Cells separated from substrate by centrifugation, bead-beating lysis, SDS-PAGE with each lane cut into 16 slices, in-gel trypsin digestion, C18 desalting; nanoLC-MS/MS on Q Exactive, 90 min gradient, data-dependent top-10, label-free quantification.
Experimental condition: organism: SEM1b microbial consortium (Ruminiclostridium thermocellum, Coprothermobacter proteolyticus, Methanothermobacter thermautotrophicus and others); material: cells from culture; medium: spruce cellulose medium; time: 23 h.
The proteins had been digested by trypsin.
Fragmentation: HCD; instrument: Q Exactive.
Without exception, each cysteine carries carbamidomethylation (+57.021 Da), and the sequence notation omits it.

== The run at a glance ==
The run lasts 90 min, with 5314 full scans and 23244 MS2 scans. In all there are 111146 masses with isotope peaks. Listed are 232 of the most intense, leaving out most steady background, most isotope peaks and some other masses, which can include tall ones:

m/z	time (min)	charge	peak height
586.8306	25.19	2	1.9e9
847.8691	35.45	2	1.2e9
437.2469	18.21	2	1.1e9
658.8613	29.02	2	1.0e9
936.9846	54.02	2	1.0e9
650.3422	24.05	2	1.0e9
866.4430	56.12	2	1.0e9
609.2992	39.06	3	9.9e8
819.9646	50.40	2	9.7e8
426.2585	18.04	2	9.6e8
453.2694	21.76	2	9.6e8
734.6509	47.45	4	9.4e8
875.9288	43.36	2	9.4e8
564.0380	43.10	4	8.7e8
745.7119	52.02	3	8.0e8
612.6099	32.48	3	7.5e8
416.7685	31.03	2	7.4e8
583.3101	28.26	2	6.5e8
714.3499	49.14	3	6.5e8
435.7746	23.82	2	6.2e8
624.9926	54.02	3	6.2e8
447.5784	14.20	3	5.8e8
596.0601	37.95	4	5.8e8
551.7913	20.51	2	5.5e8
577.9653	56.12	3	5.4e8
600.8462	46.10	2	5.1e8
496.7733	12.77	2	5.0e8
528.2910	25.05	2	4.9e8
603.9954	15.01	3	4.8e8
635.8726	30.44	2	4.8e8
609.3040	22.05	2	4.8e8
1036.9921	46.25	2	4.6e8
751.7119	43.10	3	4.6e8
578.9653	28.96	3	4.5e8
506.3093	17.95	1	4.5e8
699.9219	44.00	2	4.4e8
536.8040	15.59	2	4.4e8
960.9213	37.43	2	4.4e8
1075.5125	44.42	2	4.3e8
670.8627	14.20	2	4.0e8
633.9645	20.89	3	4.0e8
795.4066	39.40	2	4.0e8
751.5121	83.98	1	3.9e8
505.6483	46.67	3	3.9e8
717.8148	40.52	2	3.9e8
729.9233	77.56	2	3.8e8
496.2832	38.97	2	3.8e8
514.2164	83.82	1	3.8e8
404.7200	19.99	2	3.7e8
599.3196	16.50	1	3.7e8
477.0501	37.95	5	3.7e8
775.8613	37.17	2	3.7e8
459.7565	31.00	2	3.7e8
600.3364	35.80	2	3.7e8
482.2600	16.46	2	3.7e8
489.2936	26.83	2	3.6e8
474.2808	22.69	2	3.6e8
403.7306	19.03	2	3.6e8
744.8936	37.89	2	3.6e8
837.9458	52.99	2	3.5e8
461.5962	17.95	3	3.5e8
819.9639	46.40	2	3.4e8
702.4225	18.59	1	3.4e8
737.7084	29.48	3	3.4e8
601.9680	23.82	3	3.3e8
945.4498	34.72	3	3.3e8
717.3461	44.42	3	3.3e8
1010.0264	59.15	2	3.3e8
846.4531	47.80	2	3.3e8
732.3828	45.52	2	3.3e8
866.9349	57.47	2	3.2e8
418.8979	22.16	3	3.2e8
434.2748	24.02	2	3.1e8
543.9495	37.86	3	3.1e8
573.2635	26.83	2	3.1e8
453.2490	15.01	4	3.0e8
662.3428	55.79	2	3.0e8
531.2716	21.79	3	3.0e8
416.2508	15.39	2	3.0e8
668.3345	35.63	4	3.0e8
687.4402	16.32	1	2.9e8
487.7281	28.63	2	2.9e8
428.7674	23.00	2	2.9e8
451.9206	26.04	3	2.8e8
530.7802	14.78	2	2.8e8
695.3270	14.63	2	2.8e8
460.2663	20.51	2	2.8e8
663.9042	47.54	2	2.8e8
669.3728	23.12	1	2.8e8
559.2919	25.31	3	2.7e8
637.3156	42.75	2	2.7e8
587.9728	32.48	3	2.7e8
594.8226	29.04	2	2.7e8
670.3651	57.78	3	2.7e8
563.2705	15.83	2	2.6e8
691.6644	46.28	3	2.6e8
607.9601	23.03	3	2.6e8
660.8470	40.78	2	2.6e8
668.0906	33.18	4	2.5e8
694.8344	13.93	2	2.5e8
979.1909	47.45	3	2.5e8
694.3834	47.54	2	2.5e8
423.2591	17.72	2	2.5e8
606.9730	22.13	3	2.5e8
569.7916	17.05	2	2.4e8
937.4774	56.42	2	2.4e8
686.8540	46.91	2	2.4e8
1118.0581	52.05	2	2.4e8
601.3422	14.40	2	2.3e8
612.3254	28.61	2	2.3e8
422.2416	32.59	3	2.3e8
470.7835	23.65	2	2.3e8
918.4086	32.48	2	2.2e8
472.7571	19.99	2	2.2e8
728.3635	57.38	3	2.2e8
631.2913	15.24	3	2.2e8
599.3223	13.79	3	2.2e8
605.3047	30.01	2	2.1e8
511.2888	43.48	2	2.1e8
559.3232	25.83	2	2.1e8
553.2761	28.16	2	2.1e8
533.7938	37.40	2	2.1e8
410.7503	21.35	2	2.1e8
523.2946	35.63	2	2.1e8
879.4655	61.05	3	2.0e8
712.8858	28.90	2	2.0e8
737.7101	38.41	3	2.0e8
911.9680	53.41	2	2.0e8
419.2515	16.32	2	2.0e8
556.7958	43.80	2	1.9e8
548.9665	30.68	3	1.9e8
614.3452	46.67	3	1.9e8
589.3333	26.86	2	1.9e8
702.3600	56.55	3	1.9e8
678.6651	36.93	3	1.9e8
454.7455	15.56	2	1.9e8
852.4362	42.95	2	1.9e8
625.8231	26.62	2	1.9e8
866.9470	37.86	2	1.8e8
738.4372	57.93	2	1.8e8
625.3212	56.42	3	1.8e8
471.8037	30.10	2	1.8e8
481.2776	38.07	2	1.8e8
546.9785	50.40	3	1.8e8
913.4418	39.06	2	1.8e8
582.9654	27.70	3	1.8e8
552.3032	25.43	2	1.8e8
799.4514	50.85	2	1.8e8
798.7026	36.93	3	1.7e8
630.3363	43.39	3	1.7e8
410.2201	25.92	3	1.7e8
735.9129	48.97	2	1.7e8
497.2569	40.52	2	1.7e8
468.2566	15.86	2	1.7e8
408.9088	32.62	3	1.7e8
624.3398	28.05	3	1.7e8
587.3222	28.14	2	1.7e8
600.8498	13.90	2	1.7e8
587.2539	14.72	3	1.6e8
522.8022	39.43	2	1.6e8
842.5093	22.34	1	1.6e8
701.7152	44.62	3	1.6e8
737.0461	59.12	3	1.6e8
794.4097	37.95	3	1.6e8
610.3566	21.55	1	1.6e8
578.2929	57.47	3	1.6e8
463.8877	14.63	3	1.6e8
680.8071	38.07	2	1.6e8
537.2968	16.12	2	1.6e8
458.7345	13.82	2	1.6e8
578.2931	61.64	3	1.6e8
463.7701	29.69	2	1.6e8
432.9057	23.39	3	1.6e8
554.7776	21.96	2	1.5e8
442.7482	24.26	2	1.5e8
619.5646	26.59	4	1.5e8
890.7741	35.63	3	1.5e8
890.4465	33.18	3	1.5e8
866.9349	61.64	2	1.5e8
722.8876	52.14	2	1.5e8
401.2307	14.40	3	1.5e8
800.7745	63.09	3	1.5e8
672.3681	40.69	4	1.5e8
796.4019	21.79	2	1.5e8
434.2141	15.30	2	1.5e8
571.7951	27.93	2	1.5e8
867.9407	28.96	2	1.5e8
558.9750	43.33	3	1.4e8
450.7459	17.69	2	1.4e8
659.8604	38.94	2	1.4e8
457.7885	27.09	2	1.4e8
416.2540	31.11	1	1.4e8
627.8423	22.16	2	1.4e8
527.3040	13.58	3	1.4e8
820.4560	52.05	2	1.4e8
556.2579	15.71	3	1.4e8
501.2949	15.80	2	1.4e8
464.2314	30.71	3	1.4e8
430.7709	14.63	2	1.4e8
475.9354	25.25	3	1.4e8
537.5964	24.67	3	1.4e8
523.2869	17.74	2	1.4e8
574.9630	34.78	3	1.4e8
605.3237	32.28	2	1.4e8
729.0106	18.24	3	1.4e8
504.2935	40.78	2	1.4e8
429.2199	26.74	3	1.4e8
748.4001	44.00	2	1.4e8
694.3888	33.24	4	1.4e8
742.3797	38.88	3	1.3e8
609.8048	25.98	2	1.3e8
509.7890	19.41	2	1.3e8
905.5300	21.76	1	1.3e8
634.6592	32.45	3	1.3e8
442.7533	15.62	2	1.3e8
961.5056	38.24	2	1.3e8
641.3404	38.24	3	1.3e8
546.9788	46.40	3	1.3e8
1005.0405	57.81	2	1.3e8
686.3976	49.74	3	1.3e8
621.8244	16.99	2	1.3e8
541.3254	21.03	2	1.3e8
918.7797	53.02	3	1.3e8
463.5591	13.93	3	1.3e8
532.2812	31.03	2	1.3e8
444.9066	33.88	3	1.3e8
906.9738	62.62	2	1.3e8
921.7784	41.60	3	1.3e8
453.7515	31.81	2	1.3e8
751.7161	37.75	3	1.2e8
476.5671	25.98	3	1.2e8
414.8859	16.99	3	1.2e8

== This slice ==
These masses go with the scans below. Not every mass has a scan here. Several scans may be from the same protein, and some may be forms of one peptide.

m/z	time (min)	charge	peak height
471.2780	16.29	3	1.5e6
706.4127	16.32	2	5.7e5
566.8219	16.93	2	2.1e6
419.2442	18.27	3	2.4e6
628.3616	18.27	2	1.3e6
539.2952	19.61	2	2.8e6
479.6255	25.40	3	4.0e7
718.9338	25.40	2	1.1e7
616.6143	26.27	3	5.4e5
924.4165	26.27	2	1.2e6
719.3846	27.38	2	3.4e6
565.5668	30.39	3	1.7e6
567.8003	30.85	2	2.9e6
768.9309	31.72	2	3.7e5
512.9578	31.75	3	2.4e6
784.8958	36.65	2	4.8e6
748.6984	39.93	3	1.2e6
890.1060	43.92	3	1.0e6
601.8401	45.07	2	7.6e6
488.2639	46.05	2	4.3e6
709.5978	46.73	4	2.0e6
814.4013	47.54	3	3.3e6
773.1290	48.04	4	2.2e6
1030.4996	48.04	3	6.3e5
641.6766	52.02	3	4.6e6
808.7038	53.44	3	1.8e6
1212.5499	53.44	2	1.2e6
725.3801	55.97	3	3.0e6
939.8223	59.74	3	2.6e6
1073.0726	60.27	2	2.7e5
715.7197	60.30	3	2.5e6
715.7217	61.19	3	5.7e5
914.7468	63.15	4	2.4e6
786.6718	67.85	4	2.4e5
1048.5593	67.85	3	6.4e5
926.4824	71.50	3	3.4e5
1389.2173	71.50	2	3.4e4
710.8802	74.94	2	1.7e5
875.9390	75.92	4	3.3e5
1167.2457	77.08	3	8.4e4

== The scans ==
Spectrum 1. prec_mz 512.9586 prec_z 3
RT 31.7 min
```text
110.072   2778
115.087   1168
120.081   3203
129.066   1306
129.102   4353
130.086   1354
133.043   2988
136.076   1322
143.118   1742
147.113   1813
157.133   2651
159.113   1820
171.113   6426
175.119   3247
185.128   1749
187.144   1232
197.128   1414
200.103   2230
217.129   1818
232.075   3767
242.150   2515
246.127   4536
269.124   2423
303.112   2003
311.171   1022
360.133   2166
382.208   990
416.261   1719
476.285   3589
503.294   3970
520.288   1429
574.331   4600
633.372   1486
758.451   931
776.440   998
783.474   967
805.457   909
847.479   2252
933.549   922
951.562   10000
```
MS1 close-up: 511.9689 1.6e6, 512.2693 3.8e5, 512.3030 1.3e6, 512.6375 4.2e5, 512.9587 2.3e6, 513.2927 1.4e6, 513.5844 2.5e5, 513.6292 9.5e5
Proposed sequence: IGAACIPATHLLTAK
Confidence: 0.90
What each peak is:
110.072  H immonium
129.102  y1-H2O
130.086  y1-NH3
133.043  C(cam) immonium
143.118  a2
147.113  y1
171.113  b2
200.103  internal-GAA
242.150  b3
303.112  internal-AAC
360.133  internal-GAAC
476.285  y9²⁺
520.288  internal-PATHL
633.372  internal-PATHLL
783.474  y7
933.549  y9-H2O
951.562  y9
Further peaks fit a co-eluting peptide: IAAVHNVAAIASGIAR/3 at m/z 511.97, with y1 175.119, b2 185.128, y4 416.261, y5 503.294, y6 574.331, y8 758.451, b8 776.440, b9 847.479

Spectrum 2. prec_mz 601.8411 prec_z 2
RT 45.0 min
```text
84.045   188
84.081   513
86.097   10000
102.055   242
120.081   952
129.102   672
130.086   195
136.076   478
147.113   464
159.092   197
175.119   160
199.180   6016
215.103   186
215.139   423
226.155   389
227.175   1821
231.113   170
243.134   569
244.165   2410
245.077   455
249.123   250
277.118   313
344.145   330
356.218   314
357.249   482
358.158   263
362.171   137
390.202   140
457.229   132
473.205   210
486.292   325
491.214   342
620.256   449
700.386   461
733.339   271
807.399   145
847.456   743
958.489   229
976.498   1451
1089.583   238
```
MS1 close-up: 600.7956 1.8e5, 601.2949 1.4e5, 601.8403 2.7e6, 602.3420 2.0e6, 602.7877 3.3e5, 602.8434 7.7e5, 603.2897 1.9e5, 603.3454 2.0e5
Proposed sequence: IIEFVDELPK
Confidence: 0.99
What each peak is:
84.045  E-H2O immonium
84.081  K-NH3 immonium
86.097  L/I immonium
102.055  E immonium
120.081  F immonium
129.102  y1-H2O
130.086  y1-NH3
147.113  y1
199.180  a2
215.103  internal-VD
215.139  internal-IE-CO
226.155  y2-H2O
227.175  b2
243.134  internal-IE
244.165  y2
245.077  internal-DE
249.123  internal-EF-CO
277.118  internal-EF
344.145  internal-VDE
356.218  b3
357.249  y3
358.158  internal-DEL
362.171  internal-FVD
390.202  internal-IEF
457.229  internal-VDEL
486.292  y4
491.214  internal-EFVD
700.386  y6
847.456  y7
958.489  y8-H2O
976.498  y8
1089.583  y9

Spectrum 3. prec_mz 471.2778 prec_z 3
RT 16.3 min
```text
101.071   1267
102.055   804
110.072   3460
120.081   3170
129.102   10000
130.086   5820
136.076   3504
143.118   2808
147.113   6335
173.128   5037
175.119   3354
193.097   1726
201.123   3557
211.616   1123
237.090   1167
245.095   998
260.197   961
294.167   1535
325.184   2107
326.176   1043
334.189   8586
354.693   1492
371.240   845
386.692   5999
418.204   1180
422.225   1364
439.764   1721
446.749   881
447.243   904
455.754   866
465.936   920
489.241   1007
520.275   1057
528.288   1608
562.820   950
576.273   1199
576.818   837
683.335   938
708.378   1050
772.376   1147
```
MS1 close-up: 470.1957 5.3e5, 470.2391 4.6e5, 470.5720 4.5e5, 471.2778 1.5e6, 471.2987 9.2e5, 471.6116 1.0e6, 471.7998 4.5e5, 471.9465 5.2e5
Proposed sequence: RHQFNKVELIK
Confidence: 0.99
What each peak is:
101.071  Q immonium
102.055  E immonium
110.072  H immonium
120.081  F immonium
129.102  y1-H2O
130.086  y1-NH3
147.113  y1
211.616  b3²⁺
260.197  y2
294.167  b2
422.225  b3
446.749  b7-H2O²⁺
447.243  b7-NH3²⁺
455.754  b7²⁺
520.275  b8²⁺
576.818  b9²⁺
683.335  b5

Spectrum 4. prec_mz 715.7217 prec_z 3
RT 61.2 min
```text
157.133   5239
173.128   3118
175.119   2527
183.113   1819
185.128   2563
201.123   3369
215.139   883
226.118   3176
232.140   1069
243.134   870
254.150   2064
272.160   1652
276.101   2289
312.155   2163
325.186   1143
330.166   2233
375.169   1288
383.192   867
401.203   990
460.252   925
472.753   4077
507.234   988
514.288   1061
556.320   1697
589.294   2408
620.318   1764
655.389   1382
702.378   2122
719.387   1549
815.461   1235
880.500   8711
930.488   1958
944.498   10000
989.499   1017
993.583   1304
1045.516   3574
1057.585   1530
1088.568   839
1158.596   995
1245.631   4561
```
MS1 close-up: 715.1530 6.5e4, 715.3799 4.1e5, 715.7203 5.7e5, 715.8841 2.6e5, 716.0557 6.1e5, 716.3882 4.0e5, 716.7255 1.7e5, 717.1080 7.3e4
Proposed sequence: LSELASIM[Oxidation]QVLPQVLM[Oxidation]NAR
Confidence: 0.98
What each peak is:
173.128  a2
175.119  y1
183.113  b2-H2O
201.123  b2
215.139  internal-EL-CO
226.118  internal-PQ
243.134  internal-EL
276.101  internal-M[Oxidation]Q
312.155  b3-H2O
325.186  internal-PQV
330.166  b3
375.169  internal-M[Oxidation]QV
401.203  internal-SELA
472.753  y8²⁺
507.234  y4
514.288  b5
556.320  y5-CH4SO
620.318  y5
655.389  y6-CH4SO
719.387  y6
880.500  y8-CH4SO
944.498  y8
989.499  b9
993.583  y9-CH4SO
1057.585  y9
1088.568  b10
Further peaks fit a co-eluting peptide: AISLDDLLEEVGR/2 at m/z 715.38, with b2 185.128, y2 232.140, b3 272.160, y4 460.252, y5 589.294, y6 702.378, y7 815.461, y8 930.488, y9 1045.516, y10 1158.596, y11 1245.631

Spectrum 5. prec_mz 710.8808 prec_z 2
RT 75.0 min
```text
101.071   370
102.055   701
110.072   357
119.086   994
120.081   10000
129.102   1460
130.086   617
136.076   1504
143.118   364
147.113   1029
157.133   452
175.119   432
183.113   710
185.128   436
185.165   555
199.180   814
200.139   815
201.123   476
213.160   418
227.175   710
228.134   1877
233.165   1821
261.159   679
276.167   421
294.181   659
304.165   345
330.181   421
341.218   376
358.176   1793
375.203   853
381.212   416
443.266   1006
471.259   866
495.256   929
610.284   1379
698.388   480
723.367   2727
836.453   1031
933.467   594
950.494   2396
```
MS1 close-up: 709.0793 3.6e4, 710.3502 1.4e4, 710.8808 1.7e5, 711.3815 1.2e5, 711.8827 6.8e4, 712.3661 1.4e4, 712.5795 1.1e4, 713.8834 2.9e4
Proposed sequence: [Gln->pyro-Glu]-QVFINIIDNSFK
Confidence: 0.99
What each peak is:
101.071  Q immonium
120.081  F immonium
129.102  y1-H2O
130.086  y1-NH3
147.113  y1
183.113  a2
199.180  internal-II-CO
200.139  internal-IN-CO
227.175  internal-II
228.134  internal-IN
233.165  internal-FI-CO
261.159  internal-FI
294.181  y2
330.181  a3
341.218  internal-INI
358.176  b3
375.203  internal-FIN
381.212  y3
443.266  a4
471.259  b4
495.256  y4
610.284  y5
698.388  b6
723.367  y6
836.453  y7
933.467  y8-NH3
950.494  y8

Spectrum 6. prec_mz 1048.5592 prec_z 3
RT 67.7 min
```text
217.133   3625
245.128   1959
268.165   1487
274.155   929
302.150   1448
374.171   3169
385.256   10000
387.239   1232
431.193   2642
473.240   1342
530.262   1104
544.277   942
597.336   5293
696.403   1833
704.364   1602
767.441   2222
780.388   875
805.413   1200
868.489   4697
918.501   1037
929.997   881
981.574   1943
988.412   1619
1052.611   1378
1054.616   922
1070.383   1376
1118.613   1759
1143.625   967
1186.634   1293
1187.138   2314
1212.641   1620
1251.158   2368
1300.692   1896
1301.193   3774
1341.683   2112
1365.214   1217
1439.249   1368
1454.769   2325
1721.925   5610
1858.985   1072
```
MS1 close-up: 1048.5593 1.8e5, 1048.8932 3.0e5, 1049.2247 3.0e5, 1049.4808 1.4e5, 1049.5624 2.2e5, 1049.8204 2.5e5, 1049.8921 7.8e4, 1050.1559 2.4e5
Proposed sequence: IGPFEVESALLEHPAVLECAITAVPDPIR
Confidence: 0.99
What each peak is:
217.133  internal-PF-CO
245.128  internal-PF
268.165  b3
302.150  internal-GPF
374.171  internal-PFE
385.256  y3
431.193  internal-GPFE
473.240  internal-PFEV
544.277  b5
597.336  y5
696.403  y6
767.441  y7
868.489  y8
929.997  y17²⁺
981.574  y9
1052.611  y10
1186.634  y22²⁺
1187.138  y22²⁺+i
1212.641  y11
1251.158  y23²⁺
1300.692  y24²⁺
1301.193  y24²⁺+i
1341.683  y12
1365.214  y25²⁺
1454.769  y13
1721.925  y16
1858.985  y17

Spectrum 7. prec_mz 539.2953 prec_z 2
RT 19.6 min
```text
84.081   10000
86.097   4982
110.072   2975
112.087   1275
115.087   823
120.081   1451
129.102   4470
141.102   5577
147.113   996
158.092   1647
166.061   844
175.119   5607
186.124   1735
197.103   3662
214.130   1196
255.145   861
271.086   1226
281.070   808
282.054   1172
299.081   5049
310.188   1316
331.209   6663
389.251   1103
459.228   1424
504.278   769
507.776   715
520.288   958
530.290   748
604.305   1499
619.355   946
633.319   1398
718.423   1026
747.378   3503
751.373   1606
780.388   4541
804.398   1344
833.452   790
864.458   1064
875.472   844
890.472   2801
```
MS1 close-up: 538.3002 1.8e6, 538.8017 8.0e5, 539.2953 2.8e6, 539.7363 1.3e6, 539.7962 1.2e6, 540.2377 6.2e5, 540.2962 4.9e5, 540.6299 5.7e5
Proposed sequence: GRLFGTDGVR
Confidence: 0.99
What each peak is:
86.097  L/I immonium
112.087  R-NH3 immonium
120.081  F immonium
158.092  y1-NH3
175.119  y1
197.103  b2-NH3
214.130  b2
310.188  b3-NH3
331.209  y3
530.290  p-H2O²⁺
604.305  y6
747.378  b7
751.373  y7
804.398  b8
864.458  y8

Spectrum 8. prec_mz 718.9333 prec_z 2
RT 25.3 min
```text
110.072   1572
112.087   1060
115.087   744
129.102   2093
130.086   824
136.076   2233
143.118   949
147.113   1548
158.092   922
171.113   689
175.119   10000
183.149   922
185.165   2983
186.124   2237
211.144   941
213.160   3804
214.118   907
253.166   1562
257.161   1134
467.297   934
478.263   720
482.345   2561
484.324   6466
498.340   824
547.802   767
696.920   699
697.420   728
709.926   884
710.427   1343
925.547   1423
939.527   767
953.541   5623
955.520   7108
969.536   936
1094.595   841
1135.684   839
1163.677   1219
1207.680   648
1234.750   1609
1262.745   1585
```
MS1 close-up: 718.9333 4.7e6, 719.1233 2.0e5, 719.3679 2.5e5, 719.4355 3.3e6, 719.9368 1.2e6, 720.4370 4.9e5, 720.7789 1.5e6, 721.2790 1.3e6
Proposed sequence: VLIRPSGTEPLVR
Confidence: 0.90
What each peak is:
112.087  R-NH3 immonium
158.092  y1-NH3
175.119  y1
183.149  internal-PL-CO
185.165  a2
211.144  internal-PL
213.160  b2
257.161  y2-NH3
467.297  y4-NH3
478.263  y9²⁺
482.345  b4
484.324  y4
547.802  y10-NH3²⁺
709.926  p-H2O²⁺
710.427  p-H2O²⁺+i
925.547  a9
953.541  b9
955.520  y9
1094.595  y10-NH3
1135.684  a11
1163.677  b11
1207.680  y11-NH3
1234.750  a12
1262.745  b12

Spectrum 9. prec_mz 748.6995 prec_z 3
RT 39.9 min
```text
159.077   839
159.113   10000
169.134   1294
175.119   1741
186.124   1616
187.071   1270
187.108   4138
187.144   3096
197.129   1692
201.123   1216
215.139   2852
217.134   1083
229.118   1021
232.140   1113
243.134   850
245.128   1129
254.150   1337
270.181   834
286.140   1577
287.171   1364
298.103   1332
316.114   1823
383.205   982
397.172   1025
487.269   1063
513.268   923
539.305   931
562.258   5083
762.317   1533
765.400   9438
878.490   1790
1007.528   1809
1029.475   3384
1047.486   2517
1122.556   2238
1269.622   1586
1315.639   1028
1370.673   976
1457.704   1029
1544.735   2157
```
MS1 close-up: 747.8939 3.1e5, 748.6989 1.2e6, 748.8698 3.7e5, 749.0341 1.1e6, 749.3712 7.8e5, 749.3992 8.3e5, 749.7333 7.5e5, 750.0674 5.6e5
Proposed sequence: SVEGEVVSSTFDELPENHLR
Confidence: 0.99
What each peak is:
159.077  internal-EG-CO
159.113  a2
175.119  y1
187.071  internal-EG
187.108  b2
201.123  internal-VE-CO
215.139  internal-EL-CO
229.118  internal-VE
243.134  internal-EL
286.140  internal-VEG
298.103  internal-EGE-H2O
316.114  internal-EGE
383.205  y6²⁺
539.305  y4
765.400  y6
878.490  y7
1007.528  y8
1122.556  y9
1269.622  y10
1370.673  y11
1457.704  y12
1544.735  y13

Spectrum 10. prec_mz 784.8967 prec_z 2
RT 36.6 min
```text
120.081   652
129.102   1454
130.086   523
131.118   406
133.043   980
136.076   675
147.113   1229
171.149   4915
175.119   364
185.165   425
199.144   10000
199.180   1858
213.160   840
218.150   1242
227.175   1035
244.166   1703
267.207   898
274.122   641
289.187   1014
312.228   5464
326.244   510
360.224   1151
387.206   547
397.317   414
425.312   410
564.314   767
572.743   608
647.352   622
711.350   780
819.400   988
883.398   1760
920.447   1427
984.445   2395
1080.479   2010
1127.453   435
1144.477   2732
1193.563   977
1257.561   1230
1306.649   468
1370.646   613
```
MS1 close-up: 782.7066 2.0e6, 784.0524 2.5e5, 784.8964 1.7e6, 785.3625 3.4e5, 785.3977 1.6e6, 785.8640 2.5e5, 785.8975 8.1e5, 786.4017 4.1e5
Proposed sequence: VVLLCTGDM[Oxidation]GFAAAK
Confidence: 0.99
What each peak is:
120.081  F immonium
129.102  y1-H2O
130.086  y1-NH3
133.043  C(cam) immonium
147.113  y1
171.149  a2
185.165  internal-VL-CO
199.144  b2
199.180  internal-LL-CO
213.160  internal-VL
218.150  y2
227.175  internal-LL
274.122  internal-LC
289.187  y3
312.228  b3
326.244  internal-VLL
360.224  y4
387.206  internal-LLC
397.317  a4
425.312  b4
564.314  y6
572.743  y11²⁺
647.352  y7-CH4SO
711.350  y7
819.400  y9-CH4SO
883.398  y9
920.447  y10-CH4SO
984.445  y10
1080.479  y11-CH4SO
1127.453  y11-NH3
1144.477  y11
1193.563  y12-CH4SO
1257.561  y12
1306.649  y13-CH4SO
1370.646  y13

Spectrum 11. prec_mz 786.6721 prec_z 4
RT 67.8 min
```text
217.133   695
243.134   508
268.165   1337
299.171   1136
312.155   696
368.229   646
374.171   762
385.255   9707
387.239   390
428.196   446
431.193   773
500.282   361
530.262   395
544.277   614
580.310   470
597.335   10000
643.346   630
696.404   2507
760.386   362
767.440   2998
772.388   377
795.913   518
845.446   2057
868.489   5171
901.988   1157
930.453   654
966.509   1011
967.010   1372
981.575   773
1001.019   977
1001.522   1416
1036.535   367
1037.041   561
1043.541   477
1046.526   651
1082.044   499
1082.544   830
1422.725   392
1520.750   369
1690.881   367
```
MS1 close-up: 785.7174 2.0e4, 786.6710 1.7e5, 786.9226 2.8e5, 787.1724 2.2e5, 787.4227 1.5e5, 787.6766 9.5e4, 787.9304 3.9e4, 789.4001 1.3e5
Same neutral mass as scan 6, in a different charge state and at about the same time. Shared peaks include scan 6's b3, b5, y3, y5, y6, y7, y8 and y9.
Proposed sequence: IGPFEVESALLEHPAVLECAITAVPDPIR
Confidence: 0.99
What each peak is:
243.134  internal-LE
268.165  b3
299.171  y5²⁺
312.155  internal-VPD
368.229  y3-NH3
374.171  internal-PFE
385.255  y3
431.193  internal-GPFE
500.282  y4
544.277  b5
580.310  y5-NH3
597.335  y5
643.346  b6
696.404  y6
760.386  b14²⁺
767.440  y7
772.388  b7
795.913  b15²⁺
845.446  b16²⁺
868.489  y8
901.988  b17²⁺
930.453  b9
966.509  b18²⁺
967.010  b18²⁺+i
981.575  y9
1043.541  b10
1046.526  b19²⁺
1082.044  b20²⁺
1082.544  b20²⁺+i
1422.725  b13

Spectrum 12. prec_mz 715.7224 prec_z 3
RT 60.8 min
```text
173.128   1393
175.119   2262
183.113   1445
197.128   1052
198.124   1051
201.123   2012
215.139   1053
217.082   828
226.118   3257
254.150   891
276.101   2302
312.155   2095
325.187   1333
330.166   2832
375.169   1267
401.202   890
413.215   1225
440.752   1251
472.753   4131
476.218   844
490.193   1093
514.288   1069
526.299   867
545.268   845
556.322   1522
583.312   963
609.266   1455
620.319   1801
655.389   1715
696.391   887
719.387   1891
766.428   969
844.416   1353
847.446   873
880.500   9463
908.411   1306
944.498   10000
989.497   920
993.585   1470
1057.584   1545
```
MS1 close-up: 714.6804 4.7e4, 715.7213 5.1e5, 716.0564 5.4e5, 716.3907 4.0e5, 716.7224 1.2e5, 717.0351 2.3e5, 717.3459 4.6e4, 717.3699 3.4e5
The same precursor as scan 4 and at about the same time. Shared peaks include scan 4's b5, b9, y1, y5, y6, y8, y8²⁺ and y9.
Proposed sequence: LSELASIM[Oxidation]QVLPQVLM[Oxidation]NAR
Confidence: 0.99
What each peak is:
173.128  a2
175.119  y1
183.113  b2-H2O
198.124  internal-PQ-CO
201.123  b2
217.082  internal-SE
226.118  internal-PQ
276.101  internal-M[Oxidation]Q
312.155  b3-H2O
325.187  internal-PQV
330.166  b3
375.169  internal-M[Oxidation]QV
401.202  internal-SELA
440.752  y8-CH4SO²⁺
472.753  y8²⁺
476.218  internal-SIM[Oxidation]Q
514.288  b5
556.322  y5-CH4SO
583.312  b6-H2O
620.319  y5
655.389  y6-CH4SO
696.391  b7-H2O
719.387  y6
847.446  y7
880.500  y8-CH4SO
944.498  y8
989.497  b9
993.585  y9-CH4SO
1057.584  y9

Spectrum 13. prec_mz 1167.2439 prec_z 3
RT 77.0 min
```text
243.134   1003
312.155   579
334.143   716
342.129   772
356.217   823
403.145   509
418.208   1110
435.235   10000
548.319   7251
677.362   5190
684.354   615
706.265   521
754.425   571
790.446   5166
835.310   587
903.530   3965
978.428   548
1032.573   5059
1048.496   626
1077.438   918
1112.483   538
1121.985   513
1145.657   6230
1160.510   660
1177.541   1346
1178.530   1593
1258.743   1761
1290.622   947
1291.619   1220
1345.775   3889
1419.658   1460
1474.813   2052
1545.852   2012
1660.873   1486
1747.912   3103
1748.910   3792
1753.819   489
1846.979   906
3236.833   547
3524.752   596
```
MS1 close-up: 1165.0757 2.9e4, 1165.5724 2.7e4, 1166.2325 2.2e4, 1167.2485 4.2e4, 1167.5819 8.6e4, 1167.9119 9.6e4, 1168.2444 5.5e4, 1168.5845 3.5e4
Proposed sequence: ITKPEDSYNELESM[Oxidation]VSDAESILQ[Deamidated]LLELPYR
Confidence: 0.99
What each peak is:
243.134  internal-EL
334.143  internal-SM[Oxidation]V
342.129  internal-PED
356.217  internal-ILQ[Deamidated]
403.145  internal-SDAE
418.208  y3-NH3
435.235  y3
548.319  y4
677.362  y5
684.354  b6
706.265  internal-PEDSYN
790.446  y6
903.530  y7
1032.573  y8
1048.496  b9
1112.483  b20-H2O²⁺
1145.657  y9
1160.510  b10-NH3
1177.541  b10
1258.743  y10
1290.622  b11
1291.619  b11+i
1345.775  y11
1419.658  b12
1474.813  y12
1545.852  y13
1660.873  y14
1747.912  y15
1748.910  y15+i
1846.979  y16

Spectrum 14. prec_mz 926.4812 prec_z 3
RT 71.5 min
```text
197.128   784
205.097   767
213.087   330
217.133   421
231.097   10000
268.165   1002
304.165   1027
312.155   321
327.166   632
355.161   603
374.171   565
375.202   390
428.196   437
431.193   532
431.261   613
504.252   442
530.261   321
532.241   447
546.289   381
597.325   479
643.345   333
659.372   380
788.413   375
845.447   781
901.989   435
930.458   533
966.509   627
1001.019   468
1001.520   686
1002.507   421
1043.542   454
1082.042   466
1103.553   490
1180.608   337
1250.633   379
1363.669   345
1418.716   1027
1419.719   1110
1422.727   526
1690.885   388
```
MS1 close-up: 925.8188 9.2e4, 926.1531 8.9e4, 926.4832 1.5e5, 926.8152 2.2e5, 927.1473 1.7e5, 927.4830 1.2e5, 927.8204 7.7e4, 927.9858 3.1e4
Compared with scan 11, this peptide measures about 366.24 Da lighter. The peaks in common include that scan's b6, b9, b10, b13, b16²⁺, b17²⁺, b18²⁺ and b20²⁺. Shifted by that mass: scan 11's y5 to 231.097 (y2 here).
Proposed sequence: IGPFEVESALLEHPAVLECAITAVPD
Confidence: 0.90
What each peak is:
197.128  internal-VP
213.087  y2-H2O
231.097  y2
268.165  b3
312.155  y3-H2O
374.171  internal-PFE
431.193  internal-GPFE
597.325  y6-H2O
643.345  b6
845.447  b16²⁺
901.989  b17²⁺
930.458  b9
966.509  b18²⁺
1043.542  b10
1082.042  b20²⁺
1422.727  b13

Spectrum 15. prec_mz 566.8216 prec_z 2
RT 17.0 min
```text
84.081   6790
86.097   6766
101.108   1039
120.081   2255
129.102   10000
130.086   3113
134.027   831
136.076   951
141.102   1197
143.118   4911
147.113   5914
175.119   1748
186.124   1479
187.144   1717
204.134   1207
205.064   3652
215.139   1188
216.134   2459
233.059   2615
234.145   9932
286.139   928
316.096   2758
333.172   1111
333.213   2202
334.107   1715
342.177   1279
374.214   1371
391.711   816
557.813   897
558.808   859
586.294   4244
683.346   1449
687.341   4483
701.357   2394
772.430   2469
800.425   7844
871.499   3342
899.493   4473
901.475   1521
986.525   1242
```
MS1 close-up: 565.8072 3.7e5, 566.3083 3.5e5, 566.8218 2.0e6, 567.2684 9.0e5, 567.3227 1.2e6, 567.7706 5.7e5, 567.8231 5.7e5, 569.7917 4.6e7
Proposed sequence: RNELTSVVSK
Confidence: 0.90
What each peak is:
84.081  K-NH3 immonium
86.097  L/I immonium
101.108  K immonium
129.102  y1-H2O
130.086  y1-NH3
147.113  y1
187.144  internal-LT-CO
215.139  internal-LT
216.134  y2-H2O
234.145  y2
333.213  y3
342.177  b6-H2O²⁺
391.711  b7-H2O²⁺
557.813  p-H2O²⁺
683.346  b6-H2O
701.357  b6
772.430  a7
800.425  b7
871.499  a8
899.493  b8
986.525  b9

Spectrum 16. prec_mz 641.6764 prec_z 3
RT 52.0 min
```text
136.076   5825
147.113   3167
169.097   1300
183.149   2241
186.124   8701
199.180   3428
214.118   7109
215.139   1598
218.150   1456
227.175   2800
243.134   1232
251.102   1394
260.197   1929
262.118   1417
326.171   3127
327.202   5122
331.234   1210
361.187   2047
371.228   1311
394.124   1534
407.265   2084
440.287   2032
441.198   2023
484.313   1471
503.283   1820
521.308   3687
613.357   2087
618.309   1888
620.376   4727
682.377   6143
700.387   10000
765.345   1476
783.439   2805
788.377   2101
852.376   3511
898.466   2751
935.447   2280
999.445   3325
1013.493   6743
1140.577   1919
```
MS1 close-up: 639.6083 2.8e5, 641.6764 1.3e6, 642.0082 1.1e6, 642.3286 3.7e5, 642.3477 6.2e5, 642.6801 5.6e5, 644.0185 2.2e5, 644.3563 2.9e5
Proposed sequence: KIEIESPLDDYVNFIK
Confidence: 0.99
What each peak is:
136.076  Y immonium
147.113  y1
186.124  internal-VN-CO
214.118  internal-VN
215.139  internal-IE-CO
243.134  internal-IE
260.197  y2
262.118  internal-NF
326.171  internal-PLD
361.187  internal-VNF
371.228  b3
394.124  internal-DDY
407.265  y3
441.198  internal-PLDD
484.313  b4
521.308  y4
613.357  b5
620.376  y5
682.377  b6-H2O
700.387  b6
783.439  y6
898.466  y7
1013.493  y8
1140.577  b10

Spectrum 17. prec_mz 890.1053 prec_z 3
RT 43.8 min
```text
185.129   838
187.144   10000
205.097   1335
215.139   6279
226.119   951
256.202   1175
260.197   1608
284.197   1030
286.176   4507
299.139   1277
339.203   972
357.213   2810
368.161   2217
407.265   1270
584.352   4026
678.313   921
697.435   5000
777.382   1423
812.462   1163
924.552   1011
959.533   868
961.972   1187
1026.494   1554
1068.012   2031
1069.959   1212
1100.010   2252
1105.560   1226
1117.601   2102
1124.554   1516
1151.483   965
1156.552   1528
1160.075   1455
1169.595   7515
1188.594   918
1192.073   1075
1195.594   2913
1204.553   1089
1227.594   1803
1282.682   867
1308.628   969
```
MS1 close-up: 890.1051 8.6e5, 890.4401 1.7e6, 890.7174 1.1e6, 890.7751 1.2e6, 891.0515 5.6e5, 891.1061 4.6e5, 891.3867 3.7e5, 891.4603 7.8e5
Proposed sequence: TLAAIM[Oxidation]ENYQREDGTFDIPQALR
Confidence: 0.99
What each peak is:
185.129  internal-LA
187.144  a2
215.139  b2
226.119  internal-PQ
286.176  b3
339.203  b4-H2O
357.213  b4
584.352  y5
697.435  y6
812.462  y7
959.533  y8
961.972  y16²⁺
1026.494  y17²⁺
1068.012  y18-CH4SO²⁺
1100.010  y18²⁺
1117.601  y10
1124.554  y19-CH4SO²⁺
1156.552  y19²⁺
1160.075  y20-CH4SO²⁺
1192.073  y20²⁺
1195.594  y21-CH4SO²⁺
1227.594  y21²⁺

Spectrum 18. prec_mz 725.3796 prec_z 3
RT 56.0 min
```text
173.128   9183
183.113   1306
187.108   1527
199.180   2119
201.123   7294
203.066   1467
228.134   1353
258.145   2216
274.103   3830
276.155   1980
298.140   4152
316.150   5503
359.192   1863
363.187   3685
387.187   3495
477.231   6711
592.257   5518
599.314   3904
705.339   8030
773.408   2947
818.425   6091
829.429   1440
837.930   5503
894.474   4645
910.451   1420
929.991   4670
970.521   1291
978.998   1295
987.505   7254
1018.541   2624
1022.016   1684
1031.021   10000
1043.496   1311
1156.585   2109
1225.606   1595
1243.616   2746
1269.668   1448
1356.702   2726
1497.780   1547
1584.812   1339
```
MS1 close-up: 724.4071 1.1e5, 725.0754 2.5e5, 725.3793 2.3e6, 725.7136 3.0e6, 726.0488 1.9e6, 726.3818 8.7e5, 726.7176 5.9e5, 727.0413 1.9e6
Proposed sequence: LSDALEERIESIILDNSEK
Confidence: 0.99
What each peak is:
173.128  a2
183.113  b2-H2O
201.123  b2
203.066  internal-SD
258.145  y2-H2O
274.103  internal-SDA
276.155  y2
298.140  b3-H2O
316.150  b3
359.192  a4
363.187  y3
387.187  b4
477.231  y4
592.257  y5
705.339  y6
773.408  y13²⁺
818.425  y7
837.930  y14²⁺
894.474  y15²⁺
929.991  y16²⁺
978.998  y17-NH3²⁺
987.505  y17²⁺
1018.541  y9
1022.016  y18-H2O²⁺
1031.021  y18²⁺
1156.585  b10
1225.606  b11-H2O
1243.616  b11
1356.702  b12

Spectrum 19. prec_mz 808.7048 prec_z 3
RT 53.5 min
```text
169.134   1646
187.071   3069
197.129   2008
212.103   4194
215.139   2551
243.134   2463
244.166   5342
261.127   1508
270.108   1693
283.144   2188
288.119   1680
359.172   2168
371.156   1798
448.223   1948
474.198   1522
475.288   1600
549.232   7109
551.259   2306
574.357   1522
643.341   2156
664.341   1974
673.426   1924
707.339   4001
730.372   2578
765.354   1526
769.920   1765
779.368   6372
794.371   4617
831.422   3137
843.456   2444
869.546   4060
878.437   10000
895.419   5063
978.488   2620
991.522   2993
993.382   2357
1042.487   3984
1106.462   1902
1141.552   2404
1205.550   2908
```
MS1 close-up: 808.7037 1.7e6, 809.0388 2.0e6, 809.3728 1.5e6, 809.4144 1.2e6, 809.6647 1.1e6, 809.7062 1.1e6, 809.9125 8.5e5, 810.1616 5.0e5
Proposed sequence: DATTNDDIM[Oxidation]LLYFTSGTTGM[Oxidation]PK
Confidence: 0.99
What each peak is:
187.071  b2
244.166  y2
270.108  b3-H2O
288.119  b3
371.156  b4-H2O
448.223  y4
643.341  y7-CH4SO
707.339  y7
730.372  y8-CH4SO
794.371  y8
831.422  y9-CH4SO
895.419  y9
978.488  y10-CH4SO
993.382  b9
1042.487  y10
1106.462  b10
1141.552  y11-CH4SO
1205.550  y11

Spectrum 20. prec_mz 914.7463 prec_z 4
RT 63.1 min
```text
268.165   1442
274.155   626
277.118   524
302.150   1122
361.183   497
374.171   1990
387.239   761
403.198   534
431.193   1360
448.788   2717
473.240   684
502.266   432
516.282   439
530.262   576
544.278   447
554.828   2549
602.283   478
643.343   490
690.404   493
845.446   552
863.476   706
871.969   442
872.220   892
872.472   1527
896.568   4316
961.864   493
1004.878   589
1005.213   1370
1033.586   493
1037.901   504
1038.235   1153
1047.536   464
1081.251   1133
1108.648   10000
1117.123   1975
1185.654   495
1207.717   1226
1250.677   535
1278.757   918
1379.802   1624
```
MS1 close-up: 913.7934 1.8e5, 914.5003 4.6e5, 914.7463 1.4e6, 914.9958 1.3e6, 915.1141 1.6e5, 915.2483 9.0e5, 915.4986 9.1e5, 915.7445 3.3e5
Proposed sequence: IGPFEVESALLEHPAVLECAITAVPDPIRGQVVK via the M+1 peak
Confidence: 0.90
What each peak is:
268.165  b3
277.118  internal-FE
302.150  internal-GPF
374.171  internal-PFE
431.193  internal-GPFE
448.788  y8²⁺
473.240  internal-PFEV
516.282  a5
544.278  b5
554.828  y10²⁺
602.283  internal-PFEVE
643.343  b6
690.404  y13²⁺
845.446  b16²⁺
871.969  y32⁴⁺
872.220  y32⁴⁺+i
872.472  y32⁴⁺+2i
896.568  y8
961.864  y27³⁺
1004.878  y28³⁺
1005.213  y28³⁺+i
1037.901  y29³⁺
1038.235  y29³⁺+i
1108.648  y10
1117.123  y21²⁺
1185.654  y22²⁺
1207.717  y11
1278.757  y12
1379.802  y13

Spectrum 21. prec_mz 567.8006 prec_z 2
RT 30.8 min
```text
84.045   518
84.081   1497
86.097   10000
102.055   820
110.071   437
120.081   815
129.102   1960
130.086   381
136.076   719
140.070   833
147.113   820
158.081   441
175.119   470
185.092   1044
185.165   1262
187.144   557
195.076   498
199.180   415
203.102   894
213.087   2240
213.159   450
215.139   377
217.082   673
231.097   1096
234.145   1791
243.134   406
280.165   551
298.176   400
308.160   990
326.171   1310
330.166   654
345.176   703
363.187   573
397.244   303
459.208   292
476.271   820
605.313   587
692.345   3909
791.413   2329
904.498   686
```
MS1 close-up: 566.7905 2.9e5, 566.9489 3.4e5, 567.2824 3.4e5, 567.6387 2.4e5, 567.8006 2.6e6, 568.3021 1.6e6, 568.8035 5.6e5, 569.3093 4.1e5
Proposed sequence: ETIVSELESK
Confidence: 0.99
What each peak is:
84.045  E-H2O immonium
84.081  K-NH3 immonium
86.097  L/I immonium
102.055  a1
129.102  y1-H2O
130.086  y1-NH3
147.113  y1
185.165  internal-IV-CO
187.144  internal-TI-CO
203.102  a2
213.087  b2-H2O
213.159  internal-IV
215.139  internal-TI
217.082  internal-SE
231.097  b2
234.145  y2
243.134  internal-EL
326.171  b3-H2O
330.166  internal-SEL
345.176  y3-H2O
363.187  y3
459.208  internal-SELE
476.271  y4
605.313  y5
692.345  y6
791.413  y7
904.498  y8

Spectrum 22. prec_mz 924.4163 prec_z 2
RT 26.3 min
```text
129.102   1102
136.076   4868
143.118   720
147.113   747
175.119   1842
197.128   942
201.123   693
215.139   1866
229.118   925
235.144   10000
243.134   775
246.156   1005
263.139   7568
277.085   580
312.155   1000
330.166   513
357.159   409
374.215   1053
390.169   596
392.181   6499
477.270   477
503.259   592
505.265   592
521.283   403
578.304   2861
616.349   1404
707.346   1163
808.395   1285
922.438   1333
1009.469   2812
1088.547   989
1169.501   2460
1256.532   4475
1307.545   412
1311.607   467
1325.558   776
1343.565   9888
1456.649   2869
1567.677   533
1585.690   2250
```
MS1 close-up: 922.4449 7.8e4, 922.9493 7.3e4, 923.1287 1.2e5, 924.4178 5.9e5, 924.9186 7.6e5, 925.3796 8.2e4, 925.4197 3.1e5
Proposed sequence: YVEISSCSNTEGFQAR
Confidence: 0.99
What each peak is:
136.076  Y immonium
175.119  y1
201.123  internal-IS
215.139  internal-EI-CO
229.118  internal-VE
235.144  a2
243.134  internal-EI
246.156  y2
263.139  b2
312.155  internal-EIS-H2O
330.166  internal-EIS
374.215  y3
392.181  b3
477.270  a4
505.265  b4
521.283  y4
578.304  y5
707.346  y6
808.395  y7
922.438  y8
1009.469  y9
1169.501  y10
1256.532  y11
1325.558  y12-H2O
1343.565  y12
1456.649  y13
1567.677  y14-H2O
1585.690  y14

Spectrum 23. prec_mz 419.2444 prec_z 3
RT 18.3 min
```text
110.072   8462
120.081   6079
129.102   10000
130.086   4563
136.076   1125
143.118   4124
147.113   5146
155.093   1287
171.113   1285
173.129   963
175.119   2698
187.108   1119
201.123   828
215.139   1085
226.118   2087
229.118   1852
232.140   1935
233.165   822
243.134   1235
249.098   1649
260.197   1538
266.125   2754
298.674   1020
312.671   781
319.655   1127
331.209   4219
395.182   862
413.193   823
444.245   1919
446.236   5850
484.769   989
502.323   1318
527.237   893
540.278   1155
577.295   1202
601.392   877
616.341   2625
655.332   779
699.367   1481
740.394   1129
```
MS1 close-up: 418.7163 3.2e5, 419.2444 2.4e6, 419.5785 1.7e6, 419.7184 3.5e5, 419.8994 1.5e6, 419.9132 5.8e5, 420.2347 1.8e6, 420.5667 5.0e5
Relative to scan 3, the neutral mass is about 156.10 Da lighter. The peaks in common include scan 3's y1 and y2. Moved by the same mass: scan 3's b3 to 266.125 (b2 here), b5 to 527.237 (b4 here).
Proposed sequence: HQFNKVELIK
Confidence: 0.99
What each peak is:
110.072  H immonium
120.081  F immonium
129.102  y1-H2O
130.086  y1-NH3
147.113  y1
201.123  internal-VE-CO
215.139  internal-EL-CO
229.118  internal-VE
243.134  internal-EL
249.098  b2-NH3
260.197  y2
266.125  b2
319.655  b5-NH3²⁺
395.182  b3-H2O
413.193  b3
502.323  y4
527.237  b4
601.392  y5
655.332  b5

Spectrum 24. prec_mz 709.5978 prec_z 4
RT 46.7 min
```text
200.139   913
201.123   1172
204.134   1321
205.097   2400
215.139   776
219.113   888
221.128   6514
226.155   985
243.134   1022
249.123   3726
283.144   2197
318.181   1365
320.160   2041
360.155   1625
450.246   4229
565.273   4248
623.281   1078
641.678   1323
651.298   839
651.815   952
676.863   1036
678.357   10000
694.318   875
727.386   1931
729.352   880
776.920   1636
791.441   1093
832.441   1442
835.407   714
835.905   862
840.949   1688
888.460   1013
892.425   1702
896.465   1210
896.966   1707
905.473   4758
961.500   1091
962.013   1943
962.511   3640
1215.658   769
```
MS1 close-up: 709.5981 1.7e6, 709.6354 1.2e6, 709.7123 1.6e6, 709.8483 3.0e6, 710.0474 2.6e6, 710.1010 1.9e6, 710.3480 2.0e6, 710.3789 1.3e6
Proposed sequence: TFAFEPKPHWEIGENM[Oxidation]NILDFQR
Confidence: 0.90
What each peak is:
215.139  internal-EI-CO
219.113  internal-FA
221.128  a2
226.155  internal-PK
243.134  internal-EI
249.123  b2
320.160  b3
450.246  y3
565.273  y4
678.357  y5
791.441  y6
835.407  b14²⁺
835.905  b14²⁺+i
888.460  y7-NH3
892.425  b15²⁺

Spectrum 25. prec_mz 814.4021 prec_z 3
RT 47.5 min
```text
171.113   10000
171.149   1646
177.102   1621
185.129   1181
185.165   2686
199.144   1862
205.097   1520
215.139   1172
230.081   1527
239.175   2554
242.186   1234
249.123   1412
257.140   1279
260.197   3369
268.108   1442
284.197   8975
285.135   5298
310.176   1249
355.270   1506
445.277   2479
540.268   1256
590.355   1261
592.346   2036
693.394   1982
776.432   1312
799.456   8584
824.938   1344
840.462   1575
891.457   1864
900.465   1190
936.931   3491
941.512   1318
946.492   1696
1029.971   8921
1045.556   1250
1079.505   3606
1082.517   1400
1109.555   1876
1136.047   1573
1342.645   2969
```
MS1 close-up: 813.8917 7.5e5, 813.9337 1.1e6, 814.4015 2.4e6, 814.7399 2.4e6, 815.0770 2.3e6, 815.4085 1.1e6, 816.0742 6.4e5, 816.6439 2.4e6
Proposed sequence: VALVWCNDRGEEATFTFGQLK
Confidence: 0.99
What each peak is:
171.113  b2
177.102  internal-FG-CO
185.129  internal-AL
205.097  internal-FG
242.186  y2-H2O
249.123  internal-TF
260.197  y2
284.197  b3
445.277  y4
592.346  y5
693.394  y6
840.462  y7
936.931  y16²⁺
941.512  y8
1029.971  y17²⁺
1079.505  y18²⁺
1136.047  y19²⁺

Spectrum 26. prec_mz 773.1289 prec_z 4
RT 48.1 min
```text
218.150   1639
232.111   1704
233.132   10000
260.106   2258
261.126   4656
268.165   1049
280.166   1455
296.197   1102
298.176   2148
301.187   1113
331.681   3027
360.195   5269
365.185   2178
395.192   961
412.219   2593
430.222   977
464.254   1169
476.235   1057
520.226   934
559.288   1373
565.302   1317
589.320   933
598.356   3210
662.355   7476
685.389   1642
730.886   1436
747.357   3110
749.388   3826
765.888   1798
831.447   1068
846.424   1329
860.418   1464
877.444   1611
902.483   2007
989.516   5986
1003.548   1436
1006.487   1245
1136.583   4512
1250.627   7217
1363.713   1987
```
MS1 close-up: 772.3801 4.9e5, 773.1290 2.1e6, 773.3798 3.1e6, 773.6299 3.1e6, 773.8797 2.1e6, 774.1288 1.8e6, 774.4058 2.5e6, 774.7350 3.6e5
Proposed sequence: M[Oxidation]IVCVGEDEVIKHVEESLEQSPTVM[Oxidation]AK
Confidence: 0.90
What each peak is:
218.150  y2
232.111  internal-VC-CO
233.132  a2
260.106  internal-VC
261.126  b2
280.166  internal-PTV-H2O
296.197  b3-CH4SO
298.176  internal-PTV
301.187  y3-CH4SO
331.681  y6²⁺
360.195  b3
365.185  y3
430.222  y8-H2O²⁺
464.254  y4
520.226  b4
565.302  y5
598.356  y6-CH4SO
662.355  y6
685.389  y7-CH4SO
749.388  y7
860.418  y8-NH3
877.444  y8
1006.487  y9

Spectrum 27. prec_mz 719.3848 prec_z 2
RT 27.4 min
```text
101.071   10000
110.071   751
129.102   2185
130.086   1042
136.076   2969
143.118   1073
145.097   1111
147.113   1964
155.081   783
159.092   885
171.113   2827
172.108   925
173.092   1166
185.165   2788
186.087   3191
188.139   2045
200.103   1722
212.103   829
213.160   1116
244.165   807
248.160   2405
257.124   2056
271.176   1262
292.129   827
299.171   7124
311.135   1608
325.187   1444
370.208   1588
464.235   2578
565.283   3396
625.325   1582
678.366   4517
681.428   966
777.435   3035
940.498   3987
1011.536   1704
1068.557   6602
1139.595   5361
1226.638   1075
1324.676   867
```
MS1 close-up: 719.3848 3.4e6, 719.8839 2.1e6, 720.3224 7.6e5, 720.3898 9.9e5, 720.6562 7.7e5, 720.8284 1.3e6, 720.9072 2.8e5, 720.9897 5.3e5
Proposed sequence: LGQAGAYVLTSETK
Confidence: 0.99
What each peak is:
101.071  Q immonium
129.102  y1-H2O
130.086  y1-NH3
136.076  Y immonium
143.118  a2
147.113  y1
171.113  b2
172.108  internal-QA-CO
185.165  internal-VL-CO
186.087  internal-GQ
200.103  internal-QA
213.160  internal-VL
248.160  y2
257.124  internal-GQA
271.176  a3
292.129  internal-GAY
299.171  b3
370.208  b4
464.235  y4
565.283  y5
625.325  y12-H2O²⁺
678.366  y6
777.435  y7
940.498  y8
1011.536  y9
1068.557  y10
1139.595  y11
1324.676  y13

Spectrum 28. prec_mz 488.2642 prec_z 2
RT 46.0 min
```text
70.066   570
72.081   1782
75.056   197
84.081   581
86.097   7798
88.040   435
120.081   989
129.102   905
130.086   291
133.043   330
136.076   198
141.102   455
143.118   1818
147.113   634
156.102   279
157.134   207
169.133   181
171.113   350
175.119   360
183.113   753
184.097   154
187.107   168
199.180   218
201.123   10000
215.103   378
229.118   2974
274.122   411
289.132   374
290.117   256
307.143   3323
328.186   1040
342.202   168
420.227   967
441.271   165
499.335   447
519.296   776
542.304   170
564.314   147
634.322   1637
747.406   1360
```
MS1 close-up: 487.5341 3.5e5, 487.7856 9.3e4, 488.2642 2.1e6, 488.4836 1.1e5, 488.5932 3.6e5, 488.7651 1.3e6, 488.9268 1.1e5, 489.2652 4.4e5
Proposed sequence: DLLDVICK
Confidence: 0.99
What each peak is:
72.081  V immonium
84.081  K-NH3 immonium
86.097  L/I immonium
88.040  a1
129.102  y1-H2O
130.086  y1-NH3
133.043  C(cam) immonium
147.113  y1
187.107  internal-DV-CO
201.123  a2
215.103  internal-DV
229.118  b2
274.122  internal-IC
289.132  y2-H2O
290.117  y2-NH3
307.143  y2
328.186  internal-LDV
342.202  b3
420.227  y3
441.271  internal-LLDV
519.296  y4
634.322  y5
747.406  y6

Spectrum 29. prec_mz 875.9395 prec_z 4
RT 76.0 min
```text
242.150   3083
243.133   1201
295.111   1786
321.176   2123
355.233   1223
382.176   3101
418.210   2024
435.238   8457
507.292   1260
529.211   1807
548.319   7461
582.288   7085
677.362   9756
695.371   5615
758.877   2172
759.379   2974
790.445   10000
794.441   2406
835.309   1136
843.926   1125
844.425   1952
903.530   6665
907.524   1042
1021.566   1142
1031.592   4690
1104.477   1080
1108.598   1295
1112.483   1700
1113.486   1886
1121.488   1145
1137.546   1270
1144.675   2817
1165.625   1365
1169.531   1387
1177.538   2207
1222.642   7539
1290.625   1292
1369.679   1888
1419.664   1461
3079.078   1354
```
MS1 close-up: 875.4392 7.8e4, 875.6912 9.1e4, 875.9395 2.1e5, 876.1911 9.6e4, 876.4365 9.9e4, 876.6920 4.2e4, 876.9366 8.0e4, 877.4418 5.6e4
Proposed sequence: ITKPEDSYNELESM[Oxidation]VSDAESILQLLELPYR via the M+2 peak
Confidence: 0.90
What each peak is:
242.150  internal-LQ
243.133  internal-EL
355.233  internal-ILQ
418.210  y3-NH3
435.238  y3
507.292  y8-H2O²⁺
548.319  y4
677.362  y5
790.445  y6
903.530  y7
1031.592  y8
1112.483  b20-H2O²⁺
1121.488  b20²⁺
1144.675  y9
1177.538  b10
1290.625  b11
1419.664  b12

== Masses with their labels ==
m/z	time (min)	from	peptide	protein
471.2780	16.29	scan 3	RHQFNKVELIK	serS
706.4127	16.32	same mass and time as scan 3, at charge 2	RHQFNKVELIK	serS
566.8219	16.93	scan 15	RNELTSVVSK	serS
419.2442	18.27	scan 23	HQFNKVELIK	serS
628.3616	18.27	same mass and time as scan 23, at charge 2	HQFNKVELIK	serS
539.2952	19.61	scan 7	GRLFGTDGVR	glmM
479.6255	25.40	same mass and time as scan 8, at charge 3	VLIRPSGTEPLVR	glmM
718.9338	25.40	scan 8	VLIRPSGTEPLVR	glmM
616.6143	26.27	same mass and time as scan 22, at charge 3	YVEISSCSNTEGFQAR	serS
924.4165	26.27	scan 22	YVEISSCSNTEGFQAR	serS
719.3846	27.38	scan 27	LGQAGAYVLTSETK	glmM
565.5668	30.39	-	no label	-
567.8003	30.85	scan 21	ETIVSELESK	serS
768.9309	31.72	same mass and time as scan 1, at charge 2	IGAACIPATHLLTAK	AMP-dependent synthetase and ligase (A3DCV8)
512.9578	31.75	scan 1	IGAACIPATHLLTAK	AMP-dependent synthetase and ligase (A3DCV8)
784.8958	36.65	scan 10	VVLLCTGDM[Oxidation]GFAAAK	serS
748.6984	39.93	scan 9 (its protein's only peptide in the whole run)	SVEGEVVSSTFDELPENHLR	rho (rests on one peptide)
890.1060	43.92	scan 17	TLAAIM[Oxidation]ENYQREDGTFDIPQALR	serS
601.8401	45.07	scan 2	IIEFVDELPK	AMP-dependent synthetase and ligase (A3DCV8)
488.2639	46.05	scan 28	DLLDVICK	AMP-dependent synthetase and ligase (A3DCV8)
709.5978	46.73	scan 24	TFAFEPKPHWEIGENM[Oxidation]NILDFQR	serS
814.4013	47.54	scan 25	VALVWCNDRGEEATFTFGQLK	AMP-dependent synthetase and ligase (A3DCV8)
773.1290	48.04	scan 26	M[Oxidation]IVCVGEDEVIKHVEESLEQSPTVM[Oxidation]AK	AMP-dependent synthetase and ligase (A3DCV8)
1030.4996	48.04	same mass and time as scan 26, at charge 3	M[Oxidation]IVCVGEDEVIKHVEESLEQSPTVM[Oxidation]AK	AMP-dependent synthetase and ligase (A3DCV8)
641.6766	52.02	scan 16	KIEIESPLDDYVNFIK	glmM
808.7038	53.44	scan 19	DATTNDDIM[Oxidation]LLYFTSGTTGM[Oxidation]PK	AMP-dependent synthetase and ligase (A3DCV8)
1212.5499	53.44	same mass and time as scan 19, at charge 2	DATTNDDIM[Oxidation]LLYFTSGTTGM[Oxidation]PK	AMP-dependent synthetase and ligase (A3DCV8)
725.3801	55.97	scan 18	LSDALEERIESIILDNSEK	glmM
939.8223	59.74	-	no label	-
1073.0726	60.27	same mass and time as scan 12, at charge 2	LSELASIM[Oxidation]QVLPQVLM[Oxidation]NAR	glmM
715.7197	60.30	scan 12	LSELASIM[Oxidation]QVLPQVLM[Oxidation]NAR	glmM
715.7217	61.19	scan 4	LSELASIM[Oxidation]QVLPQVLM[Oxidation]NAR	glmM
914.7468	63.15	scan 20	IGPFEVESALLEHPAVLECAITAVPDPIRGQVVK via the M+1 peak	AMP-dependent synthetase and ligase (A3DCV8)
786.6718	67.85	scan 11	IGPFEVESALLEHPAVLECAITAVPDPIR	AMP-dependent synthetase and ligase (A3DCV8)
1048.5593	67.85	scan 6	IGPFEVESALLEHPAVLECAITAVPDPIR	AMP-dependent synthetase and ligase (A3DCV8)
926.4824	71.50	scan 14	IGPFEVESALLEHPAVLECAITAVPD	AMP-dependent synthetase and ligase (A3DCV8)
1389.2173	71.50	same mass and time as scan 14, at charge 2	IGPFEVESALLEHPAVLECAITAVPD	AMP-dependent synthetase and ligase (A3DCV8)
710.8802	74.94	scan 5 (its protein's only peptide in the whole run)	[Gln->pyro-Glu]-QVFINIIDNSFK	histidine kinase (A3DGQ5) (rests on one peptide)
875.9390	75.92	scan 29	ITKPEDSYNELESM[Oxidation]VSDAESILQLLELPYR via the M+2 peak	serS
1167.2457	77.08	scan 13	ITKPEDSYNELESM[Oxidation]VSDAESILQ[Deamidated]LLELPYR	serS

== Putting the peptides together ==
- Scans 1, 2, 6, 11, 14, 19, 20, 25, 26 and 28: 9 peptides of AMP-dependent synthetase and ligase (Cthe_0551, A3DCV8, Acetivibrio thermocellus). These scans cover residues 47-67, 108-122, 135-161, 192-213, 280-287, 458-491 and 526-535 of its 554 residues.
- Scans 3, 10, 13, 15, 17, 21, 22, 23, 24 and 29: 9 peptides of Serine--tRNA ligase (serS, B5Y8D8, Coprothermobacter proteolyticus). These scans cover residues 52-61, 87-96, 132-154, 278-333, 347-362 and 391-413 of its 418 residues.
- Scans 4, 7, 8, 12, 16, 18 and 27: 6 peptides of Phosphoglucosamine mutase (glmM, A3DEL6, Acetivibrio thermocellus). These scans cover residues 2-11, 26-39, 120-138, 150-165, 360-378 and 410-422 of its 449 residues.